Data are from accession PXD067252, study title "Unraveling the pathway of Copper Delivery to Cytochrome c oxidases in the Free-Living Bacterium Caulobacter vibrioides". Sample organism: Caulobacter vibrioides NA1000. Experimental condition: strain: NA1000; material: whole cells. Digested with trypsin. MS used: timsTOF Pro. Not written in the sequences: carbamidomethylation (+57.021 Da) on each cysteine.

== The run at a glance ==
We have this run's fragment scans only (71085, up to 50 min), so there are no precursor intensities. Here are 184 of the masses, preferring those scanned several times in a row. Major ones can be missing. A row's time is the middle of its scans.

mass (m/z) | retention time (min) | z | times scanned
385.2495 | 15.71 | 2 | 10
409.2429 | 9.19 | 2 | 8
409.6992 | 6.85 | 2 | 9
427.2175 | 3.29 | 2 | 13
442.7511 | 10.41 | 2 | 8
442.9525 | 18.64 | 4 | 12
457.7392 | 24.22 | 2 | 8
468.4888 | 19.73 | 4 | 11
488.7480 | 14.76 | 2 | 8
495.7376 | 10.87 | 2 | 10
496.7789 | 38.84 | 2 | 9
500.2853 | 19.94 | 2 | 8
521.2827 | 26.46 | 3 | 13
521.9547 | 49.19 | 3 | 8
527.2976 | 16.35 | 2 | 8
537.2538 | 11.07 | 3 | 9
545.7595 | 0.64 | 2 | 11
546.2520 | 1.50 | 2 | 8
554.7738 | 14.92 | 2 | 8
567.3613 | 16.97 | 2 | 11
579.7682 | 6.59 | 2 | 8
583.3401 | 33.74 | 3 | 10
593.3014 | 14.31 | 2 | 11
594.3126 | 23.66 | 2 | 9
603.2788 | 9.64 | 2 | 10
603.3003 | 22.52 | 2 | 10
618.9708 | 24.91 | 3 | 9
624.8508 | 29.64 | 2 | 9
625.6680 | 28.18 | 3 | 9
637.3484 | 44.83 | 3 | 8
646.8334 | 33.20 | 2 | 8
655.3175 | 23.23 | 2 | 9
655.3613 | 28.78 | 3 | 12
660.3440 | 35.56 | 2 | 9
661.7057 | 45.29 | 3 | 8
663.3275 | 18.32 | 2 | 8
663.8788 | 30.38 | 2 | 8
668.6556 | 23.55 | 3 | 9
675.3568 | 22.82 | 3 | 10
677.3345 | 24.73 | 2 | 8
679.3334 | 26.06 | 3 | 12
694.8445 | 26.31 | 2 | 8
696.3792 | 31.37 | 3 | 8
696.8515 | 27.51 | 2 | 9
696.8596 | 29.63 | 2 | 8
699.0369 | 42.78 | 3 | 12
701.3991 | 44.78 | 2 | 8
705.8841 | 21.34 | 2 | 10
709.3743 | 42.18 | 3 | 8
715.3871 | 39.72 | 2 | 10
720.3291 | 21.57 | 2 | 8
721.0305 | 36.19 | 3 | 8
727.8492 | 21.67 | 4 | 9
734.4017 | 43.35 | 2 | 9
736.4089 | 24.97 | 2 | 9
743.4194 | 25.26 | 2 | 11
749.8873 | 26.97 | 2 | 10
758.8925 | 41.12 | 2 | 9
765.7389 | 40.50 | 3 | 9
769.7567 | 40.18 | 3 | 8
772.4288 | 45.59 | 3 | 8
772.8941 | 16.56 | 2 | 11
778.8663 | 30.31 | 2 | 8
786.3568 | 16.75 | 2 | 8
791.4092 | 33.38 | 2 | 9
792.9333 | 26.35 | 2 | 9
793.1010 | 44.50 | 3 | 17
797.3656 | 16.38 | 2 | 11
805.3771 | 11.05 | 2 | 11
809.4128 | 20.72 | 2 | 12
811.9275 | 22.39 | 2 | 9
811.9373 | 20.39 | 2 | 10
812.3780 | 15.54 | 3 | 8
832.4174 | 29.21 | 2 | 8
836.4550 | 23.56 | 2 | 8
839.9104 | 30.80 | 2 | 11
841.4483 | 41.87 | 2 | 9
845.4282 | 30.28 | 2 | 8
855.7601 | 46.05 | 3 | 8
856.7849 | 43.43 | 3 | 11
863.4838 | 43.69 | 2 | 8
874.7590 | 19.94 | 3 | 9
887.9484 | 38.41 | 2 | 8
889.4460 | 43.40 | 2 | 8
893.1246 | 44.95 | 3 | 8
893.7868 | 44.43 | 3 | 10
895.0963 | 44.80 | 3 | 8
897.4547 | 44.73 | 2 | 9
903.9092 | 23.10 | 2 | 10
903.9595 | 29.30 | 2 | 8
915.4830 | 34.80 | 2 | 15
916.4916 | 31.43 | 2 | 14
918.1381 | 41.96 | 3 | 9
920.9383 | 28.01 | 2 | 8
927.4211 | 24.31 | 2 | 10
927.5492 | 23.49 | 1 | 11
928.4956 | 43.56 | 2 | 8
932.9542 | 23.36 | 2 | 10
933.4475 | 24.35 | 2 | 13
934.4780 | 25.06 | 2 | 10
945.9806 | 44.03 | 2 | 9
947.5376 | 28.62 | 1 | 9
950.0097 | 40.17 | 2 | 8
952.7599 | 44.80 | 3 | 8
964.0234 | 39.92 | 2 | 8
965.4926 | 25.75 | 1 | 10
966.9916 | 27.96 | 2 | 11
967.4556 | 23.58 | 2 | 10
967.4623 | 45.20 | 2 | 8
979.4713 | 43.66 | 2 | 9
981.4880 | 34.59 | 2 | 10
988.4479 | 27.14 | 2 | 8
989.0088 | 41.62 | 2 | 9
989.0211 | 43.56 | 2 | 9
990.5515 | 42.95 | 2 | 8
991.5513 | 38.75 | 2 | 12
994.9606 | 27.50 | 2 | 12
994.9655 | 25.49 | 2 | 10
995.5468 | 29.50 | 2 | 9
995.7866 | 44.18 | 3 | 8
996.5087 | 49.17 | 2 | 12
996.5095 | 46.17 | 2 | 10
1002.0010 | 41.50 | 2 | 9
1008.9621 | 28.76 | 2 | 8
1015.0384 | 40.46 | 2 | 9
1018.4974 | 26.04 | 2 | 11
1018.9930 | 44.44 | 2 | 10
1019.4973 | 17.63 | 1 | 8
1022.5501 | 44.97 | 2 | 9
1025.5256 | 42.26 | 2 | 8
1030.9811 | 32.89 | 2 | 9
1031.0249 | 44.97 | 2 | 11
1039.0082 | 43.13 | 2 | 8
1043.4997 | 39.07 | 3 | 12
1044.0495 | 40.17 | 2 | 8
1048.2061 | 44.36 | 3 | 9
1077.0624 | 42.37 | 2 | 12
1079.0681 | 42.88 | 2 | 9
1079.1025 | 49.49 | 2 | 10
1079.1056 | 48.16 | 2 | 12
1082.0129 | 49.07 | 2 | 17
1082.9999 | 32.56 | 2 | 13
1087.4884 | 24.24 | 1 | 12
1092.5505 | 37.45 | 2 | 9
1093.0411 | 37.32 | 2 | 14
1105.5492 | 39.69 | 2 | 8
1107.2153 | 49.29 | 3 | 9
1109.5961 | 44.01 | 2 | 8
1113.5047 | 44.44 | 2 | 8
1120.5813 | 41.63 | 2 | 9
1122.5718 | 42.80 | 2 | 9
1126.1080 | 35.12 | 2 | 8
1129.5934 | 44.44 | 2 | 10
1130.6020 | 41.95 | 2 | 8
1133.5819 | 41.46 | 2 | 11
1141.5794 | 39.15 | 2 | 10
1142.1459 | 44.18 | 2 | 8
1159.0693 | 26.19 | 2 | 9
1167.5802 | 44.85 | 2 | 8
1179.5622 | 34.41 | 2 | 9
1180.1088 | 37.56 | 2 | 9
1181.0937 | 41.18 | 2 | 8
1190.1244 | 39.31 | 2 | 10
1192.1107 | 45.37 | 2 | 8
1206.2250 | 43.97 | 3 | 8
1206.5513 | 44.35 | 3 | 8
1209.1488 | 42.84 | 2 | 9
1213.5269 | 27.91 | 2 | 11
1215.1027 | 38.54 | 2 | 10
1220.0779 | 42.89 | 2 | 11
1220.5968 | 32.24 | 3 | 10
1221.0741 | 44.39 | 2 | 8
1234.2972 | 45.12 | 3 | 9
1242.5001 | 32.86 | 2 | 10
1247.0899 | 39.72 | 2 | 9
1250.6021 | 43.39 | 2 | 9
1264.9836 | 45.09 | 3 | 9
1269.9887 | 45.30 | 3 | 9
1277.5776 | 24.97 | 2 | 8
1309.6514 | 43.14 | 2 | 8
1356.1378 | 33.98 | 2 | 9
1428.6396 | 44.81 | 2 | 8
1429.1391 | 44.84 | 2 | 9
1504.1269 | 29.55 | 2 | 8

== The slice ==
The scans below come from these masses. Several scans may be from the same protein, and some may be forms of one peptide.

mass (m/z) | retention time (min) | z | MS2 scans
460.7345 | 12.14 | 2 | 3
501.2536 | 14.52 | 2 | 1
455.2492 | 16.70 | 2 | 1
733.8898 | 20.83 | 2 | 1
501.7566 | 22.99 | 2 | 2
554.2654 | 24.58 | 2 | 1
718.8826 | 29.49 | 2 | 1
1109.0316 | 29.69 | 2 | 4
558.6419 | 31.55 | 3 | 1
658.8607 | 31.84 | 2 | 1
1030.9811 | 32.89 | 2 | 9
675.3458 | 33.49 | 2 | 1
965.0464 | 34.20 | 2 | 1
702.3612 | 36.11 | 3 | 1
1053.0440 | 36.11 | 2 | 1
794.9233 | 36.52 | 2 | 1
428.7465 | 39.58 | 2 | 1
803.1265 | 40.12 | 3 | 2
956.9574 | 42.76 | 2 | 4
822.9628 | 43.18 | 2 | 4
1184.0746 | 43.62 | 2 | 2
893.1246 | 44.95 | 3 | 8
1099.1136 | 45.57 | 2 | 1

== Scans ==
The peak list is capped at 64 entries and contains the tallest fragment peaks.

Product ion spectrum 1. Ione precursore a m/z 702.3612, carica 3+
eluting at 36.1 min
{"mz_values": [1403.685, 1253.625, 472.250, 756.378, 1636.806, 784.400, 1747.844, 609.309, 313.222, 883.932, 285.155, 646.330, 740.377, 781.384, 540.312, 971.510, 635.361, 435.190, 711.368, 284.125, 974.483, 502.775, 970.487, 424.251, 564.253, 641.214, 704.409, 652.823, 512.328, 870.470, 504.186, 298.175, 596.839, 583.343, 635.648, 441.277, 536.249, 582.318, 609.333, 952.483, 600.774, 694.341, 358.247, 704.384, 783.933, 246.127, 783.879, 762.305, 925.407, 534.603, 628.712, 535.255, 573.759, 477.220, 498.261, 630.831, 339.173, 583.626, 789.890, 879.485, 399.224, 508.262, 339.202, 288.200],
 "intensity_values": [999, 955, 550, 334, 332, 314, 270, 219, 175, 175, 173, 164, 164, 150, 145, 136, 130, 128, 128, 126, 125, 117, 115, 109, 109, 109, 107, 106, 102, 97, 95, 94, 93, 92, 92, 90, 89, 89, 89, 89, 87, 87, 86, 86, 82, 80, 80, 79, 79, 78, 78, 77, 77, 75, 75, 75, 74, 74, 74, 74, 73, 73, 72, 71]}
Peptide call: ALGVQASGPAPADTLFHPEAR (0.90)
Protein: 4-hydroxythreonine-4-phosphate dehydrogenase (pdxA, Q9A7N4)
Fragment matches:
- 1253.625: y11+
- 472.250: y4+
- 756.378: y6+
- 1636.806: y16+
- 1747.844: y17-NH3+
- 609.309: y5+
- 285.155: GVQ internal
- 540.312: b6+
- 711.368: y13++
- 284.125: PAD internal
- 609.333: b7-H2O+

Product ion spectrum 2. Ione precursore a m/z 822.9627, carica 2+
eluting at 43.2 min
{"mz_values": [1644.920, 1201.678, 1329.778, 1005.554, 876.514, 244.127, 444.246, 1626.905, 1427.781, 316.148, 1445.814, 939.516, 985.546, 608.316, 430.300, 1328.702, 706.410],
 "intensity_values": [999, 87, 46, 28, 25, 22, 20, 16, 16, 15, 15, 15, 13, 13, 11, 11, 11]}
Peptide call: SLDKPVEGIFELVAK (0.99)
Protein: Cytochrome bd-type quinol oxidase, subunit 1 cydA (cydA, A0A0H3C6B6)
Fragment matches:
- 1644.920: precursor+
- 1201.678: y11+
- 1329.778: y12+
- 1005.554: y9+
- 876.514: y8+
- 444.246: b4+
- 1427.781: b13+
- 316.148: b3+
- 939.516: b9+
- 608.316: b11++
- 430.300: y4+
- 1328.702: b12+
- 706.410: y6+

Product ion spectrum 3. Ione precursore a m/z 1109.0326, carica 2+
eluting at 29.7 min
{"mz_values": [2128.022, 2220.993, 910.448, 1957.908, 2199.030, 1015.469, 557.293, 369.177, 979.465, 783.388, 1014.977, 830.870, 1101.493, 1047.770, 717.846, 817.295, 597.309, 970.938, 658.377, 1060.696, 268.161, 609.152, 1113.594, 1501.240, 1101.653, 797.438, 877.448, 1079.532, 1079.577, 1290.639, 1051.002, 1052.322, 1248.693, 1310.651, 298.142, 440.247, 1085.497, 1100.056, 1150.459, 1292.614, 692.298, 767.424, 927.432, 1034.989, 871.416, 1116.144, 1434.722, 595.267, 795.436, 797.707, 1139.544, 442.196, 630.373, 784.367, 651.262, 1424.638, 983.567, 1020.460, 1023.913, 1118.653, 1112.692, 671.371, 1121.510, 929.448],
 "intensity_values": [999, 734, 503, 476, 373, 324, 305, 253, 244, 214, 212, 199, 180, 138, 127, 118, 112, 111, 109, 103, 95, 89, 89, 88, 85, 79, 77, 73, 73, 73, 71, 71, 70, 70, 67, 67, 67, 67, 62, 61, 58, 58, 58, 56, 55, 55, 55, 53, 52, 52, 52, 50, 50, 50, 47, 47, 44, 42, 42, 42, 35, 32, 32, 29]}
Peptide call: RGPYALHDPAPDGSPEPEAAVA (0.90)
Protein: Cytochrome bd-type quinol oxidase, subunit 1 cydA (cydA, A0A0H3C6B6)
Fragment matches:
- 2128.022: b21+
- 910.448: b8+
- 1957.908: b19+
- 557.293: y6+
- 369.177: PEAA internal
- 979.465: b19++
- 783.388: y8+
- 1014.977: b20++
- 717.846: b14++
- 970.938: b19-NH3++
- 658.377: b6+
- 1290.639: b12+
- 298.142: PEA internal
- 927.432: y10+
- 795.436: b7+
- 1139.544: y12+
- 630.373: a6+
- 1121.510: y12-H2O+

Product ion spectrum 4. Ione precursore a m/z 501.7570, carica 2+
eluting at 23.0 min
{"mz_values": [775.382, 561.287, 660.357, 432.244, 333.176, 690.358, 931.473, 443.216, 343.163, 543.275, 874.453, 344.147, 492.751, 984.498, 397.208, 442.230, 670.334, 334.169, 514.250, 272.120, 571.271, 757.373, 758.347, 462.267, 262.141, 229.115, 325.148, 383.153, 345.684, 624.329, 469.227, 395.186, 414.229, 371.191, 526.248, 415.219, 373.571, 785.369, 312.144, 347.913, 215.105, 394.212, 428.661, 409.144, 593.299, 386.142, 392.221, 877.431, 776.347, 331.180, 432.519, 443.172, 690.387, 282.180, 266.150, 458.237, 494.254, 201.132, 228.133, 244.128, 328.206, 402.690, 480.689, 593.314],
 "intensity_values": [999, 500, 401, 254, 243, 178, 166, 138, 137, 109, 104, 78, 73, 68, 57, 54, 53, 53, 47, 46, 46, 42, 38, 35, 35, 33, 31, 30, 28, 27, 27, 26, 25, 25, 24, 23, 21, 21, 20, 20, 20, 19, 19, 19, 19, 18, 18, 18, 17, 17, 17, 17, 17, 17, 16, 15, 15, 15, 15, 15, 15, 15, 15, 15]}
Peptide call: AGVDVEVADK (0.99)
Protein: M14 peptidase-family protein (CCNA_01036, A0A0H3C6B8)
Fragment matches:
- 775.382: y7+
- 561.287: y5+
- 660.357: y6+
- 432.244: y4+
- 333.176: y3+
- 931.473: y9+
- 443.216: VDVE internal
- 343.163: b4+
- 543.275: y5-H2O+
- 874.453: y8+
- 344.147: DVE internal
- 492.751: precursor-H2O++
- 442.230: b5+
- 670.334: b7+
- 571.271: b6+
- 757.373: y7-H2O+
- 758.347: y7-NH3+
- 262.141: y2+
- 325.148: b4-H2O+
- 414.229: y4-H2O+
- 371.191: GVDV internal
- 415.219: y4-NH3+
- 228.133: b3+
- 244.128: y2-H2O+

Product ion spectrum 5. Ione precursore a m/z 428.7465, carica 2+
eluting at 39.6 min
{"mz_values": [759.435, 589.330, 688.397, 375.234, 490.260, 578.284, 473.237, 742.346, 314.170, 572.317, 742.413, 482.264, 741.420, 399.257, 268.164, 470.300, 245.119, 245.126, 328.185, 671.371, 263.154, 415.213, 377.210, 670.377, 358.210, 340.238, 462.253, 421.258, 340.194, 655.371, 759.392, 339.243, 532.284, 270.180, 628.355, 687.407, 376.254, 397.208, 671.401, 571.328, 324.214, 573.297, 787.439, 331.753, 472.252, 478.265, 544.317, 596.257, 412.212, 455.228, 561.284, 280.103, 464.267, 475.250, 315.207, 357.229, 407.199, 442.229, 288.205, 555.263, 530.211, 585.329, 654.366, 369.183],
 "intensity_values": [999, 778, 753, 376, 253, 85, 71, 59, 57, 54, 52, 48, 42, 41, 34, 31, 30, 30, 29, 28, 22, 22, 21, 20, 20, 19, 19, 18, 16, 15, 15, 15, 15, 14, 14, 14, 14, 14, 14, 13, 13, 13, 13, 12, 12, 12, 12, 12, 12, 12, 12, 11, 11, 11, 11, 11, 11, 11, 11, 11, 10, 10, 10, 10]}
Peptide call: PAVVDLSR (0.99)
Protein: Cytochrome bd-type quinol oxidase, subunit 1 cydA (cydA, A0A0H3C6B6)
Fragment matches:
- 759.435: y7+
- 589.330: y5+
- 688.397: y6+
- 375.234: y3+
- 490.260: y4+
- 473.237: y4-NH3+
- 314.170: VVD internal
- 742.413: y7-NH3+
- 482.264: b5+
- 741.420: y7-H2O+
- 268.164: b3+
- 245.126: y2-NH3+
- 328.185: VDL internal
- 671.371: y6-NH3+
- 358.210: y3-NH3+
- 270.180: AVV internal
- 472.252: y4-H2O+

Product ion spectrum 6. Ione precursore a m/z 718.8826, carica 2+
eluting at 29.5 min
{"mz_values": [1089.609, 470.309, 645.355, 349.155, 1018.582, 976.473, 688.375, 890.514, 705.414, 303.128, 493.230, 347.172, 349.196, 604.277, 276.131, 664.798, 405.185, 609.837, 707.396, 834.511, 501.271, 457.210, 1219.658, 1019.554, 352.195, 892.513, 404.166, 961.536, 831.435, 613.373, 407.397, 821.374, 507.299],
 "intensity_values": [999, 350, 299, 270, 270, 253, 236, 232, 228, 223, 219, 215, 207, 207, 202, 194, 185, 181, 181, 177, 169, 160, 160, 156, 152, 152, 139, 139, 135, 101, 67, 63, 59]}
Peptide call: FAEAGAGKVLSGMAK (0.99)
Protein: Malonyl CoA-acyl carrier protein transacylase (CCNA_01746, A0A0H3C853)
Fragment matches:
- 1089.609: y12+
- 645.355: y14++
- 1018.582: y11+
- 688.375: y7-NH3+
- 890.514: y9+
- 705.414: y7+
- 349.196: y3+
- 604.277: b7+
- 609.837: y13++
- 501.271: y11-NH3++
- 961.536: y10+
- 831.435: b9+

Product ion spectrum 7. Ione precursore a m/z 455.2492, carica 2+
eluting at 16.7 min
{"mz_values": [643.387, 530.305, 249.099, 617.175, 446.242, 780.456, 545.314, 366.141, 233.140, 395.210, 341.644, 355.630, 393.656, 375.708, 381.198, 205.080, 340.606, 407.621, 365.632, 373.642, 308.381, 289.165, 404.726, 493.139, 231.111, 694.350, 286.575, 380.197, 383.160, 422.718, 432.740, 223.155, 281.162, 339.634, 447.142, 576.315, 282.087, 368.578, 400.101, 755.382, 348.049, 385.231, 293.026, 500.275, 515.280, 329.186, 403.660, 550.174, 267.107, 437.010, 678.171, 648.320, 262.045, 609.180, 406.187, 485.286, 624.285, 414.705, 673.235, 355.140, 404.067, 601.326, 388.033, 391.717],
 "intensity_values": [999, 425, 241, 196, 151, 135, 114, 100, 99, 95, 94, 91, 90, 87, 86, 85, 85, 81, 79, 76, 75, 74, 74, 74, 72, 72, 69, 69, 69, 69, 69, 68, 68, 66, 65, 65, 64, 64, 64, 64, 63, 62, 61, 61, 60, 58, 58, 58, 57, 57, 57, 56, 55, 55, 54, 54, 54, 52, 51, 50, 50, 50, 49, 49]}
Peptide call: not identified

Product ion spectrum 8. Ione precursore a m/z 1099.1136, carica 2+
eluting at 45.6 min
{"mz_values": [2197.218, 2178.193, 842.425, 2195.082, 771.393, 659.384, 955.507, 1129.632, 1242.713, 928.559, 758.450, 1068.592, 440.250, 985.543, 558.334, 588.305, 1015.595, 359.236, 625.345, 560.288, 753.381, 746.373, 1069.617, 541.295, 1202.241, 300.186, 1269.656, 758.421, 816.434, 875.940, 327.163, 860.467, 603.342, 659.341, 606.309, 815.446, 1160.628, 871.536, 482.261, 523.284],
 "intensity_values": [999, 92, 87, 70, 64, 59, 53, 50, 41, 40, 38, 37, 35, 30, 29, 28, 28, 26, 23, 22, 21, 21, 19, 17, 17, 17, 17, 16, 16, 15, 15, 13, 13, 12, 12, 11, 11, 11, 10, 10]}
Peptide call: APSALTTEAIINSGLVTAQALR (0.99)
Protein: 4-hydroxythreonine-4-phosphate dehydrogenase (pdxA, Q9A7N4)
Fragment matches:
- 2197.218: precursor+
- 842.425: b9+
- 771.393: b8+
- 659.384: y6+
- 955.507: b10+
- 1129.632: y11+
- 1242.713: y12+
- 928.559: y9+
- 758.450: y7+
- 1068.592: b11+
- 440.250: b5+
- 558.334: y5+
- 1015.595: y10+
- 359.236: y3+
- 753.381: b8-H2O+
- 541.295: b6+
- 1269.656: b13+
- 327.163: b4+
- 871.536: y8+
- 523.284: b6-H2O+

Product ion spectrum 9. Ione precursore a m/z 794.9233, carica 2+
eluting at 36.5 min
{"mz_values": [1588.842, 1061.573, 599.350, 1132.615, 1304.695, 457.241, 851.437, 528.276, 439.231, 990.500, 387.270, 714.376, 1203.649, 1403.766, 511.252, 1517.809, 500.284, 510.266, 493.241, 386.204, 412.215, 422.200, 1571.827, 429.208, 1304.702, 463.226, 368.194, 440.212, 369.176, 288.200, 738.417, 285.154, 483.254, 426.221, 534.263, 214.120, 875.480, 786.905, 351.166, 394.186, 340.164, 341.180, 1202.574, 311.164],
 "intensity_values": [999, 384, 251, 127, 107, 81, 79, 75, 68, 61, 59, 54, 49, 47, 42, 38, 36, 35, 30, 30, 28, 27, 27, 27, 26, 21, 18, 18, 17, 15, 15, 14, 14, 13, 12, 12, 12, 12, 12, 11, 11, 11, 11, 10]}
Peptide call: ANVTAAPIHDPDVIR (0.99)
Protein: Malonyl CoA-acyl carrier protein transacylase (CCNA_01746, A0A0H3C853)
Fragment matches:
- 1588.842: precursor+
- 1061.573: y9+
- 599.350: y5+
- 1132.615: y10+
- 1304.695: y12+
- 457.241: b5+
- 851.437: y7+
- 528.276: b6+
- 439.231: b5-H2O+
- 990.500: b10+
- 387.270: y3+
- 714.376: y6+
- 1203.649: y11+
- 1403.766: y13+
- 511.252: b6-NH3+
- 1517.809: y14+
- 500.284: a6+
- 510.266: b6-H2O+
- 386.204: b4+
- 463.226: PIHD internal
- 368.194: b4-H2O+
- 440.212: b5-NH3+
- 369.176: b4-NH3+
- 288.200: y2+
- 738.417: b8+
- 285.154: b3+
- 426.221: y7++
- 214.120: NV internal
- 875.480: b9+
- 341.180: TAAP internal
- 1202.574: b12+

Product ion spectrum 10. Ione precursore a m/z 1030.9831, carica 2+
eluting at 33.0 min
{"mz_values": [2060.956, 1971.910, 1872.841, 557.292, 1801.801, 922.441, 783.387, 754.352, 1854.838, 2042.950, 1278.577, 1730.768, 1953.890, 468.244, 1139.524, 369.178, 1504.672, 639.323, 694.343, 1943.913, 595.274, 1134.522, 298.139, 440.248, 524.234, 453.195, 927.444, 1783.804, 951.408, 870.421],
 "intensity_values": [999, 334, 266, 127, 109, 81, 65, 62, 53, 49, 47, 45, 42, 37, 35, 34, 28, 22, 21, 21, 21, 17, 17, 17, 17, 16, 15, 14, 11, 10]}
Relative to scan 3, the neutral mass is about 156.10 Da lighter. The peaks in common include scan 3's y6+, y8+, y10+ and y12+. Shifted by that mass: that scan's b7+ to 639.323 (b6+ here), b8+ to 754.352 (b7+ here), b12+ to 1134.522 (b11+ here), b19+ to 1801.801 (b18+ here), b21+ to 1971.910 (b20+ here).
Peptide call: GPYALHDPAPDGSPEPEAAVA (0.99)
Protein: Cytochrome bd-type quinol oxidase, subunit 1 cydA (cydA, A0A0H3C6B6)
Fragment matches:
- 2060.956: precursor+
- 1971.910: b20+
- 1872.841: b19+
- 557.292: y6+
- 1801.801: b18+
- 922.441: b9+
- 783.387: y8+
- 754.352: b7+
- 1854.838: b19-H2O+
- 1278.577: b13+
- 1730.768: b17+
- 1953.890: b20-H2O+
- 468.244: PEAAV internal
- 1139.524: y12+
- 369.178: PEAA internal
- 1504.672: b15+
- 639.323: b6+
- 1943.913: a20+
- 595.274: PEPEAA internal
- 1134.522: b11+
- 298.139: PEA internal
- 524.234: PEPEA internal
- 453.195: PEPE internal
- 927.444: y10+
- 1783.804: b18-H2O+
- 870.421: y9+

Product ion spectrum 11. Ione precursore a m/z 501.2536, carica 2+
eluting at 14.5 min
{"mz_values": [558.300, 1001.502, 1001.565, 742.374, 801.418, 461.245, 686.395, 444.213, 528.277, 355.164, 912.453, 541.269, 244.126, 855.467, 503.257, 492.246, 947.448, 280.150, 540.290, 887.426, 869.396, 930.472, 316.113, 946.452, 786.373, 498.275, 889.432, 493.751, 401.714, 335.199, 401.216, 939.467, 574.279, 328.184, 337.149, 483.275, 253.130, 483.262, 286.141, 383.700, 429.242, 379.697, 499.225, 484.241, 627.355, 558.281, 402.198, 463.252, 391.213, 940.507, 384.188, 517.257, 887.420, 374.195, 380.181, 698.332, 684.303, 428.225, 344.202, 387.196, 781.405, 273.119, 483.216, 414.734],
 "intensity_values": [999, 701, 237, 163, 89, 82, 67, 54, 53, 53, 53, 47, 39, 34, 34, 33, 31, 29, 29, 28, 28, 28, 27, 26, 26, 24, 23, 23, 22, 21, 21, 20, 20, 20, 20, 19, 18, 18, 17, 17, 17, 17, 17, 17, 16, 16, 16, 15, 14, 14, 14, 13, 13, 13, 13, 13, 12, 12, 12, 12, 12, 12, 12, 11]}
Peptide call: AEDKPGTGAR (0.99)
Protein: M14 peptidase-family protein (CCNA_01036, A0A0H3C6B8)
Fragment matches:
- 558.300: y6+
- 1001.502: precursor+
- 801.418: y8+
- 461.245: y5+
- 686.395: y7+
- 444.213: b4+
- 912.453: y9-H2O+
- 541.269: b5+
- 492.246: precursor-H2O++
- 540.290: y6-H2O+
- 930.472: y9+
- 316.113: b3+
- 401.216: y8++
- 384.188: PGTGA internal
- 387.196: y4-NH3+

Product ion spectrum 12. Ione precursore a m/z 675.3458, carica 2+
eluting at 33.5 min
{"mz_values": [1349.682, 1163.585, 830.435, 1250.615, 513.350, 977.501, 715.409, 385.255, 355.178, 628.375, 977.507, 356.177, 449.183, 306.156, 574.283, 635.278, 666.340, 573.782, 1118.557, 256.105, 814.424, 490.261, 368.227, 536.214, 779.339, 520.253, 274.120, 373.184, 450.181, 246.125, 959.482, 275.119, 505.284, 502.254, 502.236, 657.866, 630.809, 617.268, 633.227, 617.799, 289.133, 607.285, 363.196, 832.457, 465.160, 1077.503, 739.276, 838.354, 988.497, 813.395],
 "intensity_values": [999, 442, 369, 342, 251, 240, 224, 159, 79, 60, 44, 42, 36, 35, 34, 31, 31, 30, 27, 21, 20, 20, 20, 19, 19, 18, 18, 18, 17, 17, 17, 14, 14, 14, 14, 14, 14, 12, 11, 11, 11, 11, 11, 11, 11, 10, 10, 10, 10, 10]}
Peptide call: VSWFDSDKPLR (0.99)
Protein: M14 peptidase-family protein (CCNA_01036, A0A0H3C6B8)
Fragment matches:
- 1349.682: precursor+
- 1163.585: y9+
- 830.435: y7+
- 1250.615: y10+
- 513.350: y4+
- 715.409: y6+
- 385.255: y3+
- 355.178: b3-H2O+
- 628.375: y5+
- 977.507: y8+
- 449.183: WFD internal
- 574.283: y9-NH3++ isotope
- 635.278: b5+
- 666.340: precursor-H2O++
- 573.782: y9-NH3++
- 256.105: SW-H2O internal
- 368.227: y3-NH3+
- 536.214: SWFD internal
- 520.253: b4+
- 274.120: SW internal
- 373.184: b3+
- 246.125: SW-CO internal
- 959.482: y8-H2O+
- 617.268: b5-H2O+
- 607.285: a5+
- 465.160: FDSD internal

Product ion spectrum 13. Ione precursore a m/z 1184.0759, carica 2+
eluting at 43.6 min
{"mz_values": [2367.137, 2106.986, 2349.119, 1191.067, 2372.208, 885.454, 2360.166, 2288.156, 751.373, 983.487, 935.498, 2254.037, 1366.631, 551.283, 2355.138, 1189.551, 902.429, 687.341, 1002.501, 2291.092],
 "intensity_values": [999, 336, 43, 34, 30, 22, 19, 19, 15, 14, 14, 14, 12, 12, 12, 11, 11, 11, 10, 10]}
Peptide call: IFPGQGSQSVGMGADLAEAFSAAR (0.90)
Protein: Malonyl CoA-acyl carrier protein transacylase (CCNA_01746, A0A0H3C853)
Fragment matches:
- 2367.137: precursor+
- 2106.986: y22+
- 751.373: y7+
- 983.487: b10-H2O+
- 935.498: y9+
- 2254.037: y23+
- 1366.631: y14+
- 551.283: y5+
- 1189.551: b12+
- 902.429: b9+
- 687.341: b7+

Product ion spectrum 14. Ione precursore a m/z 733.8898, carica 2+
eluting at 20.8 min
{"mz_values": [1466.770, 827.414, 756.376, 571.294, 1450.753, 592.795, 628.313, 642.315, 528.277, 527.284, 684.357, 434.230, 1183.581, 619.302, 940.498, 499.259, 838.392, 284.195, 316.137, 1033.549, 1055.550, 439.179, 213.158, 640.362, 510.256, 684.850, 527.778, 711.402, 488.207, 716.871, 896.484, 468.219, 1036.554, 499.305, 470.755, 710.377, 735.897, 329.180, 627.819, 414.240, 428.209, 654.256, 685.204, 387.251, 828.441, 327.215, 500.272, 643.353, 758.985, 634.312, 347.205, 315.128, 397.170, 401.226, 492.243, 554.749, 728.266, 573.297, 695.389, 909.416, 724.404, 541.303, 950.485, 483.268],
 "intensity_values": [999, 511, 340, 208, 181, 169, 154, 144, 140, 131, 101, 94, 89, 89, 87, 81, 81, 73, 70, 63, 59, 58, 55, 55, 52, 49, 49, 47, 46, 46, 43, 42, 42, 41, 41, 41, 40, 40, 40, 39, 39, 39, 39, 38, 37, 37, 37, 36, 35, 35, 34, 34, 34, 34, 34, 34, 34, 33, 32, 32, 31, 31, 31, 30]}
Peptide call: VIAENIANAHSTAR (0.99)
Protein: Flagellar basal-body rod protein FlgC (flgC, A0A0H3C743)
Fragment matches:
- 1466.770: precursor+
- 827.414: y8+
- 756.376: y7+
- 571.294: y5+
- 527.284: b5+
- 684.357: y13++
- 434.230: y4+
- 1183.581: y11+
- 619.302: y12-NH3++
- 940.498: y9+
- 284.195: b3+
- 1033.549: b10+
- 213.158: b2+
- 640.362: b6+
- 510.256: b5-NH3+
- 527.778: y10++
- 711.402: b7+
- 896.484: b9+
- 470.755: y9++
- 627.819: y12++
- 347.205: y3+
- 315.128: AEN internal

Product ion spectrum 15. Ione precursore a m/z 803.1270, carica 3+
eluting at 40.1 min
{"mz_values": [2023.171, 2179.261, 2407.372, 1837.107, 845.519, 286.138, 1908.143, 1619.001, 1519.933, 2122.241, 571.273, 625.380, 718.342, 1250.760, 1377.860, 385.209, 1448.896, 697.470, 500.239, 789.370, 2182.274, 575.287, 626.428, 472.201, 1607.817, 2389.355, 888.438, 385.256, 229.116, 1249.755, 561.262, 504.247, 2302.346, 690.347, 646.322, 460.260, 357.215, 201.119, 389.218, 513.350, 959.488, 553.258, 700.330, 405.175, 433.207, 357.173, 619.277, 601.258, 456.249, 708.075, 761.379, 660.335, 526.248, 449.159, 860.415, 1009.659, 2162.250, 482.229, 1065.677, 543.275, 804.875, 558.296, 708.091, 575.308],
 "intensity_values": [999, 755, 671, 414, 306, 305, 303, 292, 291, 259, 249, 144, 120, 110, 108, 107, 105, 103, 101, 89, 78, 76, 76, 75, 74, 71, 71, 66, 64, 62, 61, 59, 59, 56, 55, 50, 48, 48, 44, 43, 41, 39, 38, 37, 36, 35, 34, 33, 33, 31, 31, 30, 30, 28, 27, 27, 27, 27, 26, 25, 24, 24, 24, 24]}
Peptide call: DLGVDAFAVAAKPSGPTIALKPIR (0.99)
Protein: M14 peptidase-family protein (CCNA_01036, A0A0H3C6B8)
Fragment matches:
- 2023.171: y20+
- 2179.261: y22+
- 2407.372: precursor+
- 1837.107: y18+
- 845.519: y17++
- 286.138: b3+
- 1908.143: y19+
- 1619.001: y16+
- 1519.933: y15+
- 2122.241: y21+
- 571.273: b6+
- 625.380: y12++
- 718.342: b7+
- 1377.860: y13+
- 385.209: b4+
- 1448.896: y14+
- 697.470: y6+
- 500.239: b5+
- 789.370: b8+
- 385.256: y3+
- 229.116: b2+
- 1249.755: y12+
- 690.347: a7+
- 357.215: a4+
- 389.218: AFAV internal
- 513.350: y4+
- 959.488: b10+
- 553.258: b6-H2O+
- 700.330: b7-H2O+
- 405.175: DAFA internal
- 433.207: VDAF internal
- 761.379: a8+
- 2162.250: y22-NH3+
- 482.229: b5-H2O+
- 1065.677: y10+
- 543.275: a6+

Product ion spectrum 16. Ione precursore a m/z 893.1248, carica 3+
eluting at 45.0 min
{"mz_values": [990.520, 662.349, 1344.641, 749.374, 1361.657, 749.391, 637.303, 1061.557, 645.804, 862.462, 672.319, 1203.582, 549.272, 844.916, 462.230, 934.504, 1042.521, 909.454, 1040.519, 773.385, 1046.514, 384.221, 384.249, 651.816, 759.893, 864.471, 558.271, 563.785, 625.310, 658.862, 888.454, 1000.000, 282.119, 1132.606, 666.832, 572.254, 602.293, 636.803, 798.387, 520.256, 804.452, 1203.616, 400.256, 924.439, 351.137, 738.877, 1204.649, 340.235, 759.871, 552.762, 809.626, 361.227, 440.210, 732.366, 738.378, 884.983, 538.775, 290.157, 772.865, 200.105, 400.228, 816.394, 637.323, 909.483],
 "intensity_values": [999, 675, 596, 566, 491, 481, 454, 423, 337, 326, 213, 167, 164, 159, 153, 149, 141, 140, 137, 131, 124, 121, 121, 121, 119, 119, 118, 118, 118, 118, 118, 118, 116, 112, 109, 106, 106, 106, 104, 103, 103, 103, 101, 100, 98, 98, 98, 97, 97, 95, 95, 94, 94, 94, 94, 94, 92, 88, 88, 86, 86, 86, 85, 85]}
Peptide call: AAFVAGHSLGEYSALAAAGAISLSDTAR (0.90)
Protein: Malonyl CoA-acyl carrier protein transacylase (CCNA_01746, A0A0H3C853)
Fragment matches:
- 990.520: y10+
- 662.349: y6+
- 749.374: y7+
- 1361.657: b14+
- 1061.557: y11+
- 645.804: b13++
- 862.462: y8+
- 672.319: b14-H2O++
- 1203.582: b12+
- 549.272: y5+
- 462.230: y4+
- 1040.519: b11+
- 773.385: b16++
- 658.862: y14++
- 282.119: GHS internal
- 1132.606: y12+
- 602.293: b12++
- 636.803: b13-H2O++
- 1203.616: y13+
- 732.366: y7-NH3+

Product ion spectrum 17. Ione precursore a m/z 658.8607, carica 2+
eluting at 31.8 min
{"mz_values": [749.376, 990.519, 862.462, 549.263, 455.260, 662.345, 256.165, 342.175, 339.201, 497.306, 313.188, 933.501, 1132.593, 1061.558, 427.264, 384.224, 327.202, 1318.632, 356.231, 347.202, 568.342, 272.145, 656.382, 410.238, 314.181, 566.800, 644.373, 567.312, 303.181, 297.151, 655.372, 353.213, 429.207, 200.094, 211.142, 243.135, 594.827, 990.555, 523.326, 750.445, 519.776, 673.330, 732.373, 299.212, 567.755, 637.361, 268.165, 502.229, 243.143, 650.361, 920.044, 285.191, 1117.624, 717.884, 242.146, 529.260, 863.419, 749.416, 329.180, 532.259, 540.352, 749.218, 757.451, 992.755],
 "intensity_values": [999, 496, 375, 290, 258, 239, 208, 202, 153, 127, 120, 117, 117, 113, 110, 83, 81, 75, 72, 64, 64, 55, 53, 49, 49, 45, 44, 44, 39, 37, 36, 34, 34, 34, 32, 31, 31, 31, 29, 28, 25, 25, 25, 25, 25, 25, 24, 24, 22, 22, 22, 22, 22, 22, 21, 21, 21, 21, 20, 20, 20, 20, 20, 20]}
Compared with scan 16, the neutral mass is about 1360.65 Da lighter. The peaks in common include scan 16's y5+, y6+, y7+, y8+, y10+, y11+ and y12+.
Peptide call: LAAAGAISLSDTAR (0.99)
Protein: Malonyl CoA-acyl carrier protein transacylase (CCNA_01746, A0A0H3C853)
Fragment matches:
- 749.376: y7+
- 990.519: y10+
- 862.462: y8+
- 549.263: y5+
- 455.260: b6+
- 662.345: y6+
- 256.165: b3+
- 313.188: AGAI internal
- 933.501: y9+
- 1132.593: y12+
- 1061.558: y11+
- 427.264: a6+
- 384.224: b5+
- 327.202: b4+
- 356.231: a5+
- 347.202: y3+
- 568.342: b7+
- 566.800: y12++
- 655.372: b8+
- 750.445: b9-H2O+
- 637.361: b8-H2O+
- 329.180: GAIS internal
- 540.352: a7+

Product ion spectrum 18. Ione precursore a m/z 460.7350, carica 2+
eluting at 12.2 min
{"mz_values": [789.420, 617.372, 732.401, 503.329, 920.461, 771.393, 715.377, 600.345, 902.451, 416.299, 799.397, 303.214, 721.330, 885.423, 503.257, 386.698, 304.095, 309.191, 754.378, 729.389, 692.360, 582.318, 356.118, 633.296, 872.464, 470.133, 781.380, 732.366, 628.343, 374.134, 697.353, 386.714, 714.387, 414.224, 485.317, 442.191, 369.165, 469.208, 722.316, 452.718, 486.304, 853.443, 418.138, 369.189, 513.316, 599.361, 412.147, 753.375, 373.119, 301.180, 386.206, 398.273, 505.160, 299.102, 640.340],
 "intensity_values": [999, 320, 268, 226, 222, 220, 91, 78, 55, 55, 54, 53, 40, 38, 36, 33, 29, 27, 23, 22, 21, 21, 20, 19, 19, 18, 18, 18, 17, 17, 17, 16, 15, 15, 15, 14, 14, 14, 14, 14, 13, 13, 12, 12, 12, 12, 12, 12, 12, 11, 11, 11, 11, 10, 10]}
Peptide call: MGDNSIKR (0.99)
Protein: M14 peptidase-family protein (CCNA_01036, A0A0H3C6B8)
Fragment matches:
- 789.420: y7+
- 617.372: y5+
- 732.401: y6+
- 503.329: y4+
- 920.461: precursor+
- 715.377: y6-NH3+
- 600.345: y5-NH3+
- 416.299: y3+
- 303.214: y2+
- 386.698: y7-NH3++
- 304.095: b3+
- 309.191: y5++
- 714.387: y6-H2O+
- 485.317: y4-H2O+
- 486.304: y4-NH3+
- 418.138: b4+
- 599.361: y5-H2O+
- 386.206: y7-H2O++

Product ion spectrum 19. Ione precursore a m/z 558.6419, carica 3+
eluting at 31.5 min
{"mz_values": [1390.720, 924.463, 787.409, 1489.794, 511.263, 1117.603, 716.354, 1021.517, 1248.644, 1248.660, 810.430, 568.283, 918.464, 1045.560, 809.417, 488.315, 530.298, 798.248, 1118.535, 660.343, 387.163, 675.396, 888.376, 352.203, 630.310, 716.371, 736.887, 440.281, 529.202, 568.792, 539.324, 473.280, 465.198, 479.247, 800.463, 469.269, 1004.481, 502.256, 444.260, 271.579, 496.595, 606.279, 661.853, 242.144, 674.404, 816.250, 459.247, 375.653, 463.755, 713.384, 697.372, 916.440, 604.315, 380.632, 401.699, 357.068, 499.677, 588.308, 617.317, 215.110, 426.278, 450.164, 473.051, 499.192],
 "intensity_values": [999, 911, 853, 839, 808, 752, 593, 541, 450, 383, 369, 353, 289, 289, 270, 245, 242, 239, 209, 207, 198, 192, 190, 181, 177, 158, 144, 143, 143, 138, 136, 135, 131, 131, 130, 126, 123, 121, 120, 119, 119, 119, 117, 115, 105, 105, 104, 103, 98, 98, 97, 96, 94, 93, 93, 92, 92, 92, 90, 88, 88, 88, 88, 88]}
Peptide call: LAVAALNPHAGEGGALGR (0.99)
Protein: 4-hydroxythreonine-4-phosphate dehydrogenase (pdxA, Q9A7N4)
Fragment matches:
- 1390.720: y15+
- 924.463: y10+
- 787.409: y9+
- 1489.794: y16+
- 511.263: y11++
- 1021.517: y11+
- 1248.644: y13+
- 568.283: y12++
- 530.298: y6+
- 1118.535: y12-NH3+
- 660.343: y14++
- 716.371: y8+
- 736.887: y16-NH3++
- 473.280: y5+
- 1004.481: y11-NH3+
- 502.256: y11-H2O++
- 444.260: b9++
- 713.384: b16-NH3++
- 426.278: b5+

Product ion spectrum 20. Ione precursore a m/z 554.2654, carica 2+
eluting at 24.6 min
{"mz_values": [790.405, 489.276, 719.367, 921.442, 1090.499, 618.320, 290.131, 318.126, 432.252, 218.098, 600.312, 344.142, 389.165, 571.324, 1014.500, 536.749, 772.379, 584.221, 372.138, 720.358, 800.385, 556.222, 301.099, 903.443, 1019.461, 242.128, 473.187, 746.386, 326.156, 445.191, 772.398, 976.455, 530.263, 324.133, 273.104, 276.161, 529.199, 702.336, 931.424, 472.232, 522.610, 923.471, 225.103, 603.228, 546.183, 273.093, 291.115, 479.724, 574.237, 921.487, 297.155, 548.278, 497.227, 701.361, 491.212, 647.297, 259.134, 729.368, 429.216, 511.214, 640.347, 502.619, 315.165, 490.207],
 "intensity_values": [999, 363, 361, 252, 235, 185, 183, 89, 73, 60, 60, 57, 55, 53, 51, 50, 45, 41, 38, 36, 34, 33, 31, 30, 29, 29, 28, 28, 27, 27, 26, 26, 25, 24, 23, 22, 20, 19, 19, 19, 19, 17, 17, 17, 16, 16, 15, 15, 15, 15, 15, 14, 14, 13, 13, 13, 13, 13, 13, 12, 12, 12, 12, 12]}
Peptide call: WMATEGGVTR (0.99)
Protein: Malonyl CoA-acyl carrier protein transacylase (CCNA_01746, A0A0H3C853)
Fragment matches:
- 790.405: y8+
- 489.276: y5+
- 719.367: y7+
- 921.442: y9+
- 618.320: y6+
- 290.131: a2+
- 318.126: b2+
- 432.252: y4+
- 600.312: y6-H2O+
- 389.165: b3+
- 903.443: y9-H2O+
- 772.398: y8-H2O+
- 276.161: y2+
- 702.336: y7-NH3+
- 701.361: y7-H2O+
- 315.165: GGVT internal
- 490.207: b4+

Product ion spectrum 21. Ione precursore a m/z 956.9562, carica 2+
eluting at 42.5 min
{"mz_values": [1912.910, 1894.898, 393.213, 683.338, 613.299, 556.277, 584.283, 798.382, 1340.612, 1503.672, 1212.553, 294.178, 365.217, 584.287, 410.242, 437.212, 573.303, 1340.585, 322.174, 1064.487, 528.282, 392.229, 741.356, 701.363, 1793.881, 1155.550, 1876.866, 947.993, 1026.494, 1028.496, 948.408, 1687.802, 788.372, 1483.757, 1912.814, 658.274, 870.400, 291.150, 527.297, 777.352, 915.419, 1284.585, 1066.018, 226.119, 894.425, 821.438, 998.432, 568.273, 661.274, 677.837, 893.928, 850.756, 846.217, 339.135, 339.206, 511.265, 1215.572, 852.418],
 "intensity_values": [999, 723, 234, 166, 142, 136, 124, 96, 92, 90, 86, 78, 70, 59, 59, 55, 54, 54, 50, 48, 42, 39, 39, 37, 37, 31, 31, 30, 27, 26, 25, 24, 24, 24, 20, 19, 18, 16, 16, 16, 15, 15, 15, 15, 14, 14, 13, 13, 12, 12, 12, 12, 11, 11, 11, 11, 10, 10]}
Peptide call: QPLAYGAGEEVDVFFDR (0.99)
Protein: M14 peptidase-family protein (CCNA_01036, A0A0H3C6B8)
Fragment matches:
- 1912.910: precursor+
- 393.213: b4-NH3+
- 683.338: y5+
- 613.299: b6-NH3+
- 556.277: b5-NH3+
- 584.283: y4+
- 798.382: y6+
- 1340.612: y12+
- 1503.672: y13+
- 1212.553: y10+
- 410.242: b4+
- 437.212: y3+
- 573.303: b5+
- 322.174: b3-NH3+
- 392.229: b4-H2O+
- 741.356: b8-NH3+
- 701.363: b7+
- 1155.550: y9+
- 1026.494: y8+
- 1687.802: y15+
- 870.400: b9-NH3+
- 226.119: b2+
- 339.206: b3+

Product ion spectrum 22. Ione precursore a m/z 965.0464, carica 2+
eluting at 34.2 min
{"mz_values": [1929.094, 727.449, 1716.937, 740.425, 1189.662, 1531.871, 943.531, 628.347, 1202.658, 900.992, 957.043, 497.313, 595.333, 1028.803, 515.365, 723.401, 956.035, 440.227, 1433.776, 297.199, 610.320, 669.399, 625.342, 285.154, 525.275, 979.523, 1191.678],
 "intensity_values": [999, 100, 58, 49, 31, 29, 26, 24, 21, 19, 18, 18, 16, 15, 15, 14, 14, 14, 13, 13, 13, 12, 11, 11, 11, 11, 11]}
Peptide call: LVANVTAAPIHDPDVIRK (0.90)
Protein: Malonyl CoA-acyl carrier protein transacylase (CCNA_01746, A0A0H3C853)
Fragment matches:
- 1929.094: precursor+
- 727.449: y6+
- 1716.937: y16+
- 740.425: b8+
- 1189.662: y10+
- 1531.871: y14+
- 1202.658: b12+
- 497.313: b5+
- 595.333: y10++
- 515.365: y4+
- 723.401: b8-NH3+
- 956.035: precursor-H2O++
- 669.399: b7+
- 285.154: VAN internal
- 979.523: y8+

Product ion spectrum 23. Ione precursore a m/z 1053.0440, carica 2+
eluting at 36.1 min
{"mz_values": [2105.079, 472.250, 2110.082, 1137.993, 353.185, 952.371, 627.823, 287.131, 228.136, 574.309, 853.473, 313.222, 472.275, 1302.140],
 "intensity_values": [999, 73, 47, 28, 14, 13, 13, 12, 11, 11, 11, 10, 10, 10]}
Peptide call: ALGVQASGPAPADTLFHPEAR (0.60)
Protein: 4-hydroxythreonine-4-phosphate dehydrogenase (pdxA, Q9A7N4), if the peptide is right
Fragment matches:
- 2105.079: precursor+
- 472.250: y4+

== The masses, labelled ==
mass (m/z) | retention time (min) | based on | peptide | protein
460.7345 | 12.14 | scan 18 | MGDNSIKR | M14 peptidase-family protein (A0A0H3C6B8)
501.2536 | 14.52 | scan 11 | AEDKPGTGAR | M14 peptidase-family protein (A0A0H3C6B8)
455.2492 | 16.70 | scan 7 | no label | -
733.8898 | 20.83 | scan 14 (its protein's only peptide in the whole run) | VIAENIANAHSTAR | flgC (rests on one peptide)
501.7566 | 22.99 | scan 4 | AGVDVEVADK | M14 peptidase-family protein (A0A0H3C6B8)
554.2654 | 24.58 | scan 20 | WMATEGGVTR | Malonyl CoA-acyl carrier protein transacylase (A0A0H3C853)
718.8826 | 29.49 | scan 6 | FAEAGAGKVLSGMAK | Malonyl CoA-acyl carrier protein transacylase (A0A0H3C853)
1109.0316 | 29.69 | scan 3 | RGPYALHDPAPDGSPEPEAAVA | cydA
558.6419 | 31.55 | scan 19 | LAVAALNPHAGEGGALGR | pdxA
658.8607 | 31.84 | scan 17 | LAAAGAISLSDTAR | Malonyl CoA-acyl carrier protein transacylase (A0A0H3C853)
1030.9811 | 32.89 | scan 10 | GPYALHDPAPDGSPEPEAAVA | cydA
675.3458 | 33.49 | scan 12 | VSWFDSDKPLR | M14 peptidase-family protein (A0A0H3C6B8)
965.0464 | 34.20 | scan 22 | LVANVTAAPIHDPDVIRK | Malonyl CoA-acyl carrier protein transacylase (A0A0H3C853)
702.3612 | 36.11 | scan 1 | ALGVQASGPAPADTLFHPEAR | pdxA
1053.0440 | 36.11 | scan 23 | ALGVQASGPAPADTLFHPEAR (uncertain) | pdxA, if the peptide is right
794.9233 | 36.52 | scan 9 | ANVTAAPIHDPDVIR | Malonyl CoA-acyl carrier protein transacylase (A0A0H3C853)
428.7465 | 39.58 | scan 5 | PAVVDLSR | cydA
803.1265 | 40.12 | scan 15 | DLGVDAFAVAAKPSGPTIALKPIR | M14 peptidase-family protein (A0A0H3C6B8)
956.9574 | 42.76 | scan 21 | QPLAYGAGEEVDVFFDR | M14 peptidase-family protein (A0A0H3C6B8)
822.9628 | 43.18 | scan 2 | SLDKPVEGIFELVAK | cydA
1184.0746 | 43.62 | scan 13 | IFPGQGSQSVGMGADLAEAFSAAR | Malonyl CoA-acyl carrier protein transacylase (A0A0H3C853)
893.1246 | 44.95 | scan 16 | AAFVAGHSLGEYSALAAAGAISLSDTAR | Malonyl CoA-acyl carrier protein transacylase (A0A0H3C853)
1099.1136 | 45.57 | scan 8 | APSALTTEAIINSGLVTAQALR | pdxA

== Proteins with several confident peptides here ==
- Scans 1, 8 and 19: 3 peptides of 4-hydroxythreonine-4-phosphate dehydrogenase (pdxA, Q9A7N4). These scans cover residues 175-196, 206-223 and 238-258 of its 333 residues. Scan 23 may belong here too.
- Scans 2, 3, 5 and 10: 4 peptides of Cytochrome bd-type quinol oxidase, subunit 1 cydA (cydA, A0A0H3C6B6). These scans cover residues 3-10, 300-314 and 499-520 of its 520 residues.
- Scans 4, 11, 12, 15, 18 and 21: 6 peptides of M14 peptidase-family protein (CCNA_01036, A0A0H3C6B8). These scans cover residues 315-324, 418-425, 500-509, 667-690, 848-864 and 880-890 of its 949 residues.
- Scans 6, 9, 13, 16, 17, 20 and 22: 7 peptides of Malonyl CoA-acyl carrier protein transacylase (CCNA_01746, A0A0H3C853). These scans cover residues 6-29, 87-114, 231-248 and 266-290 of its 314 residues.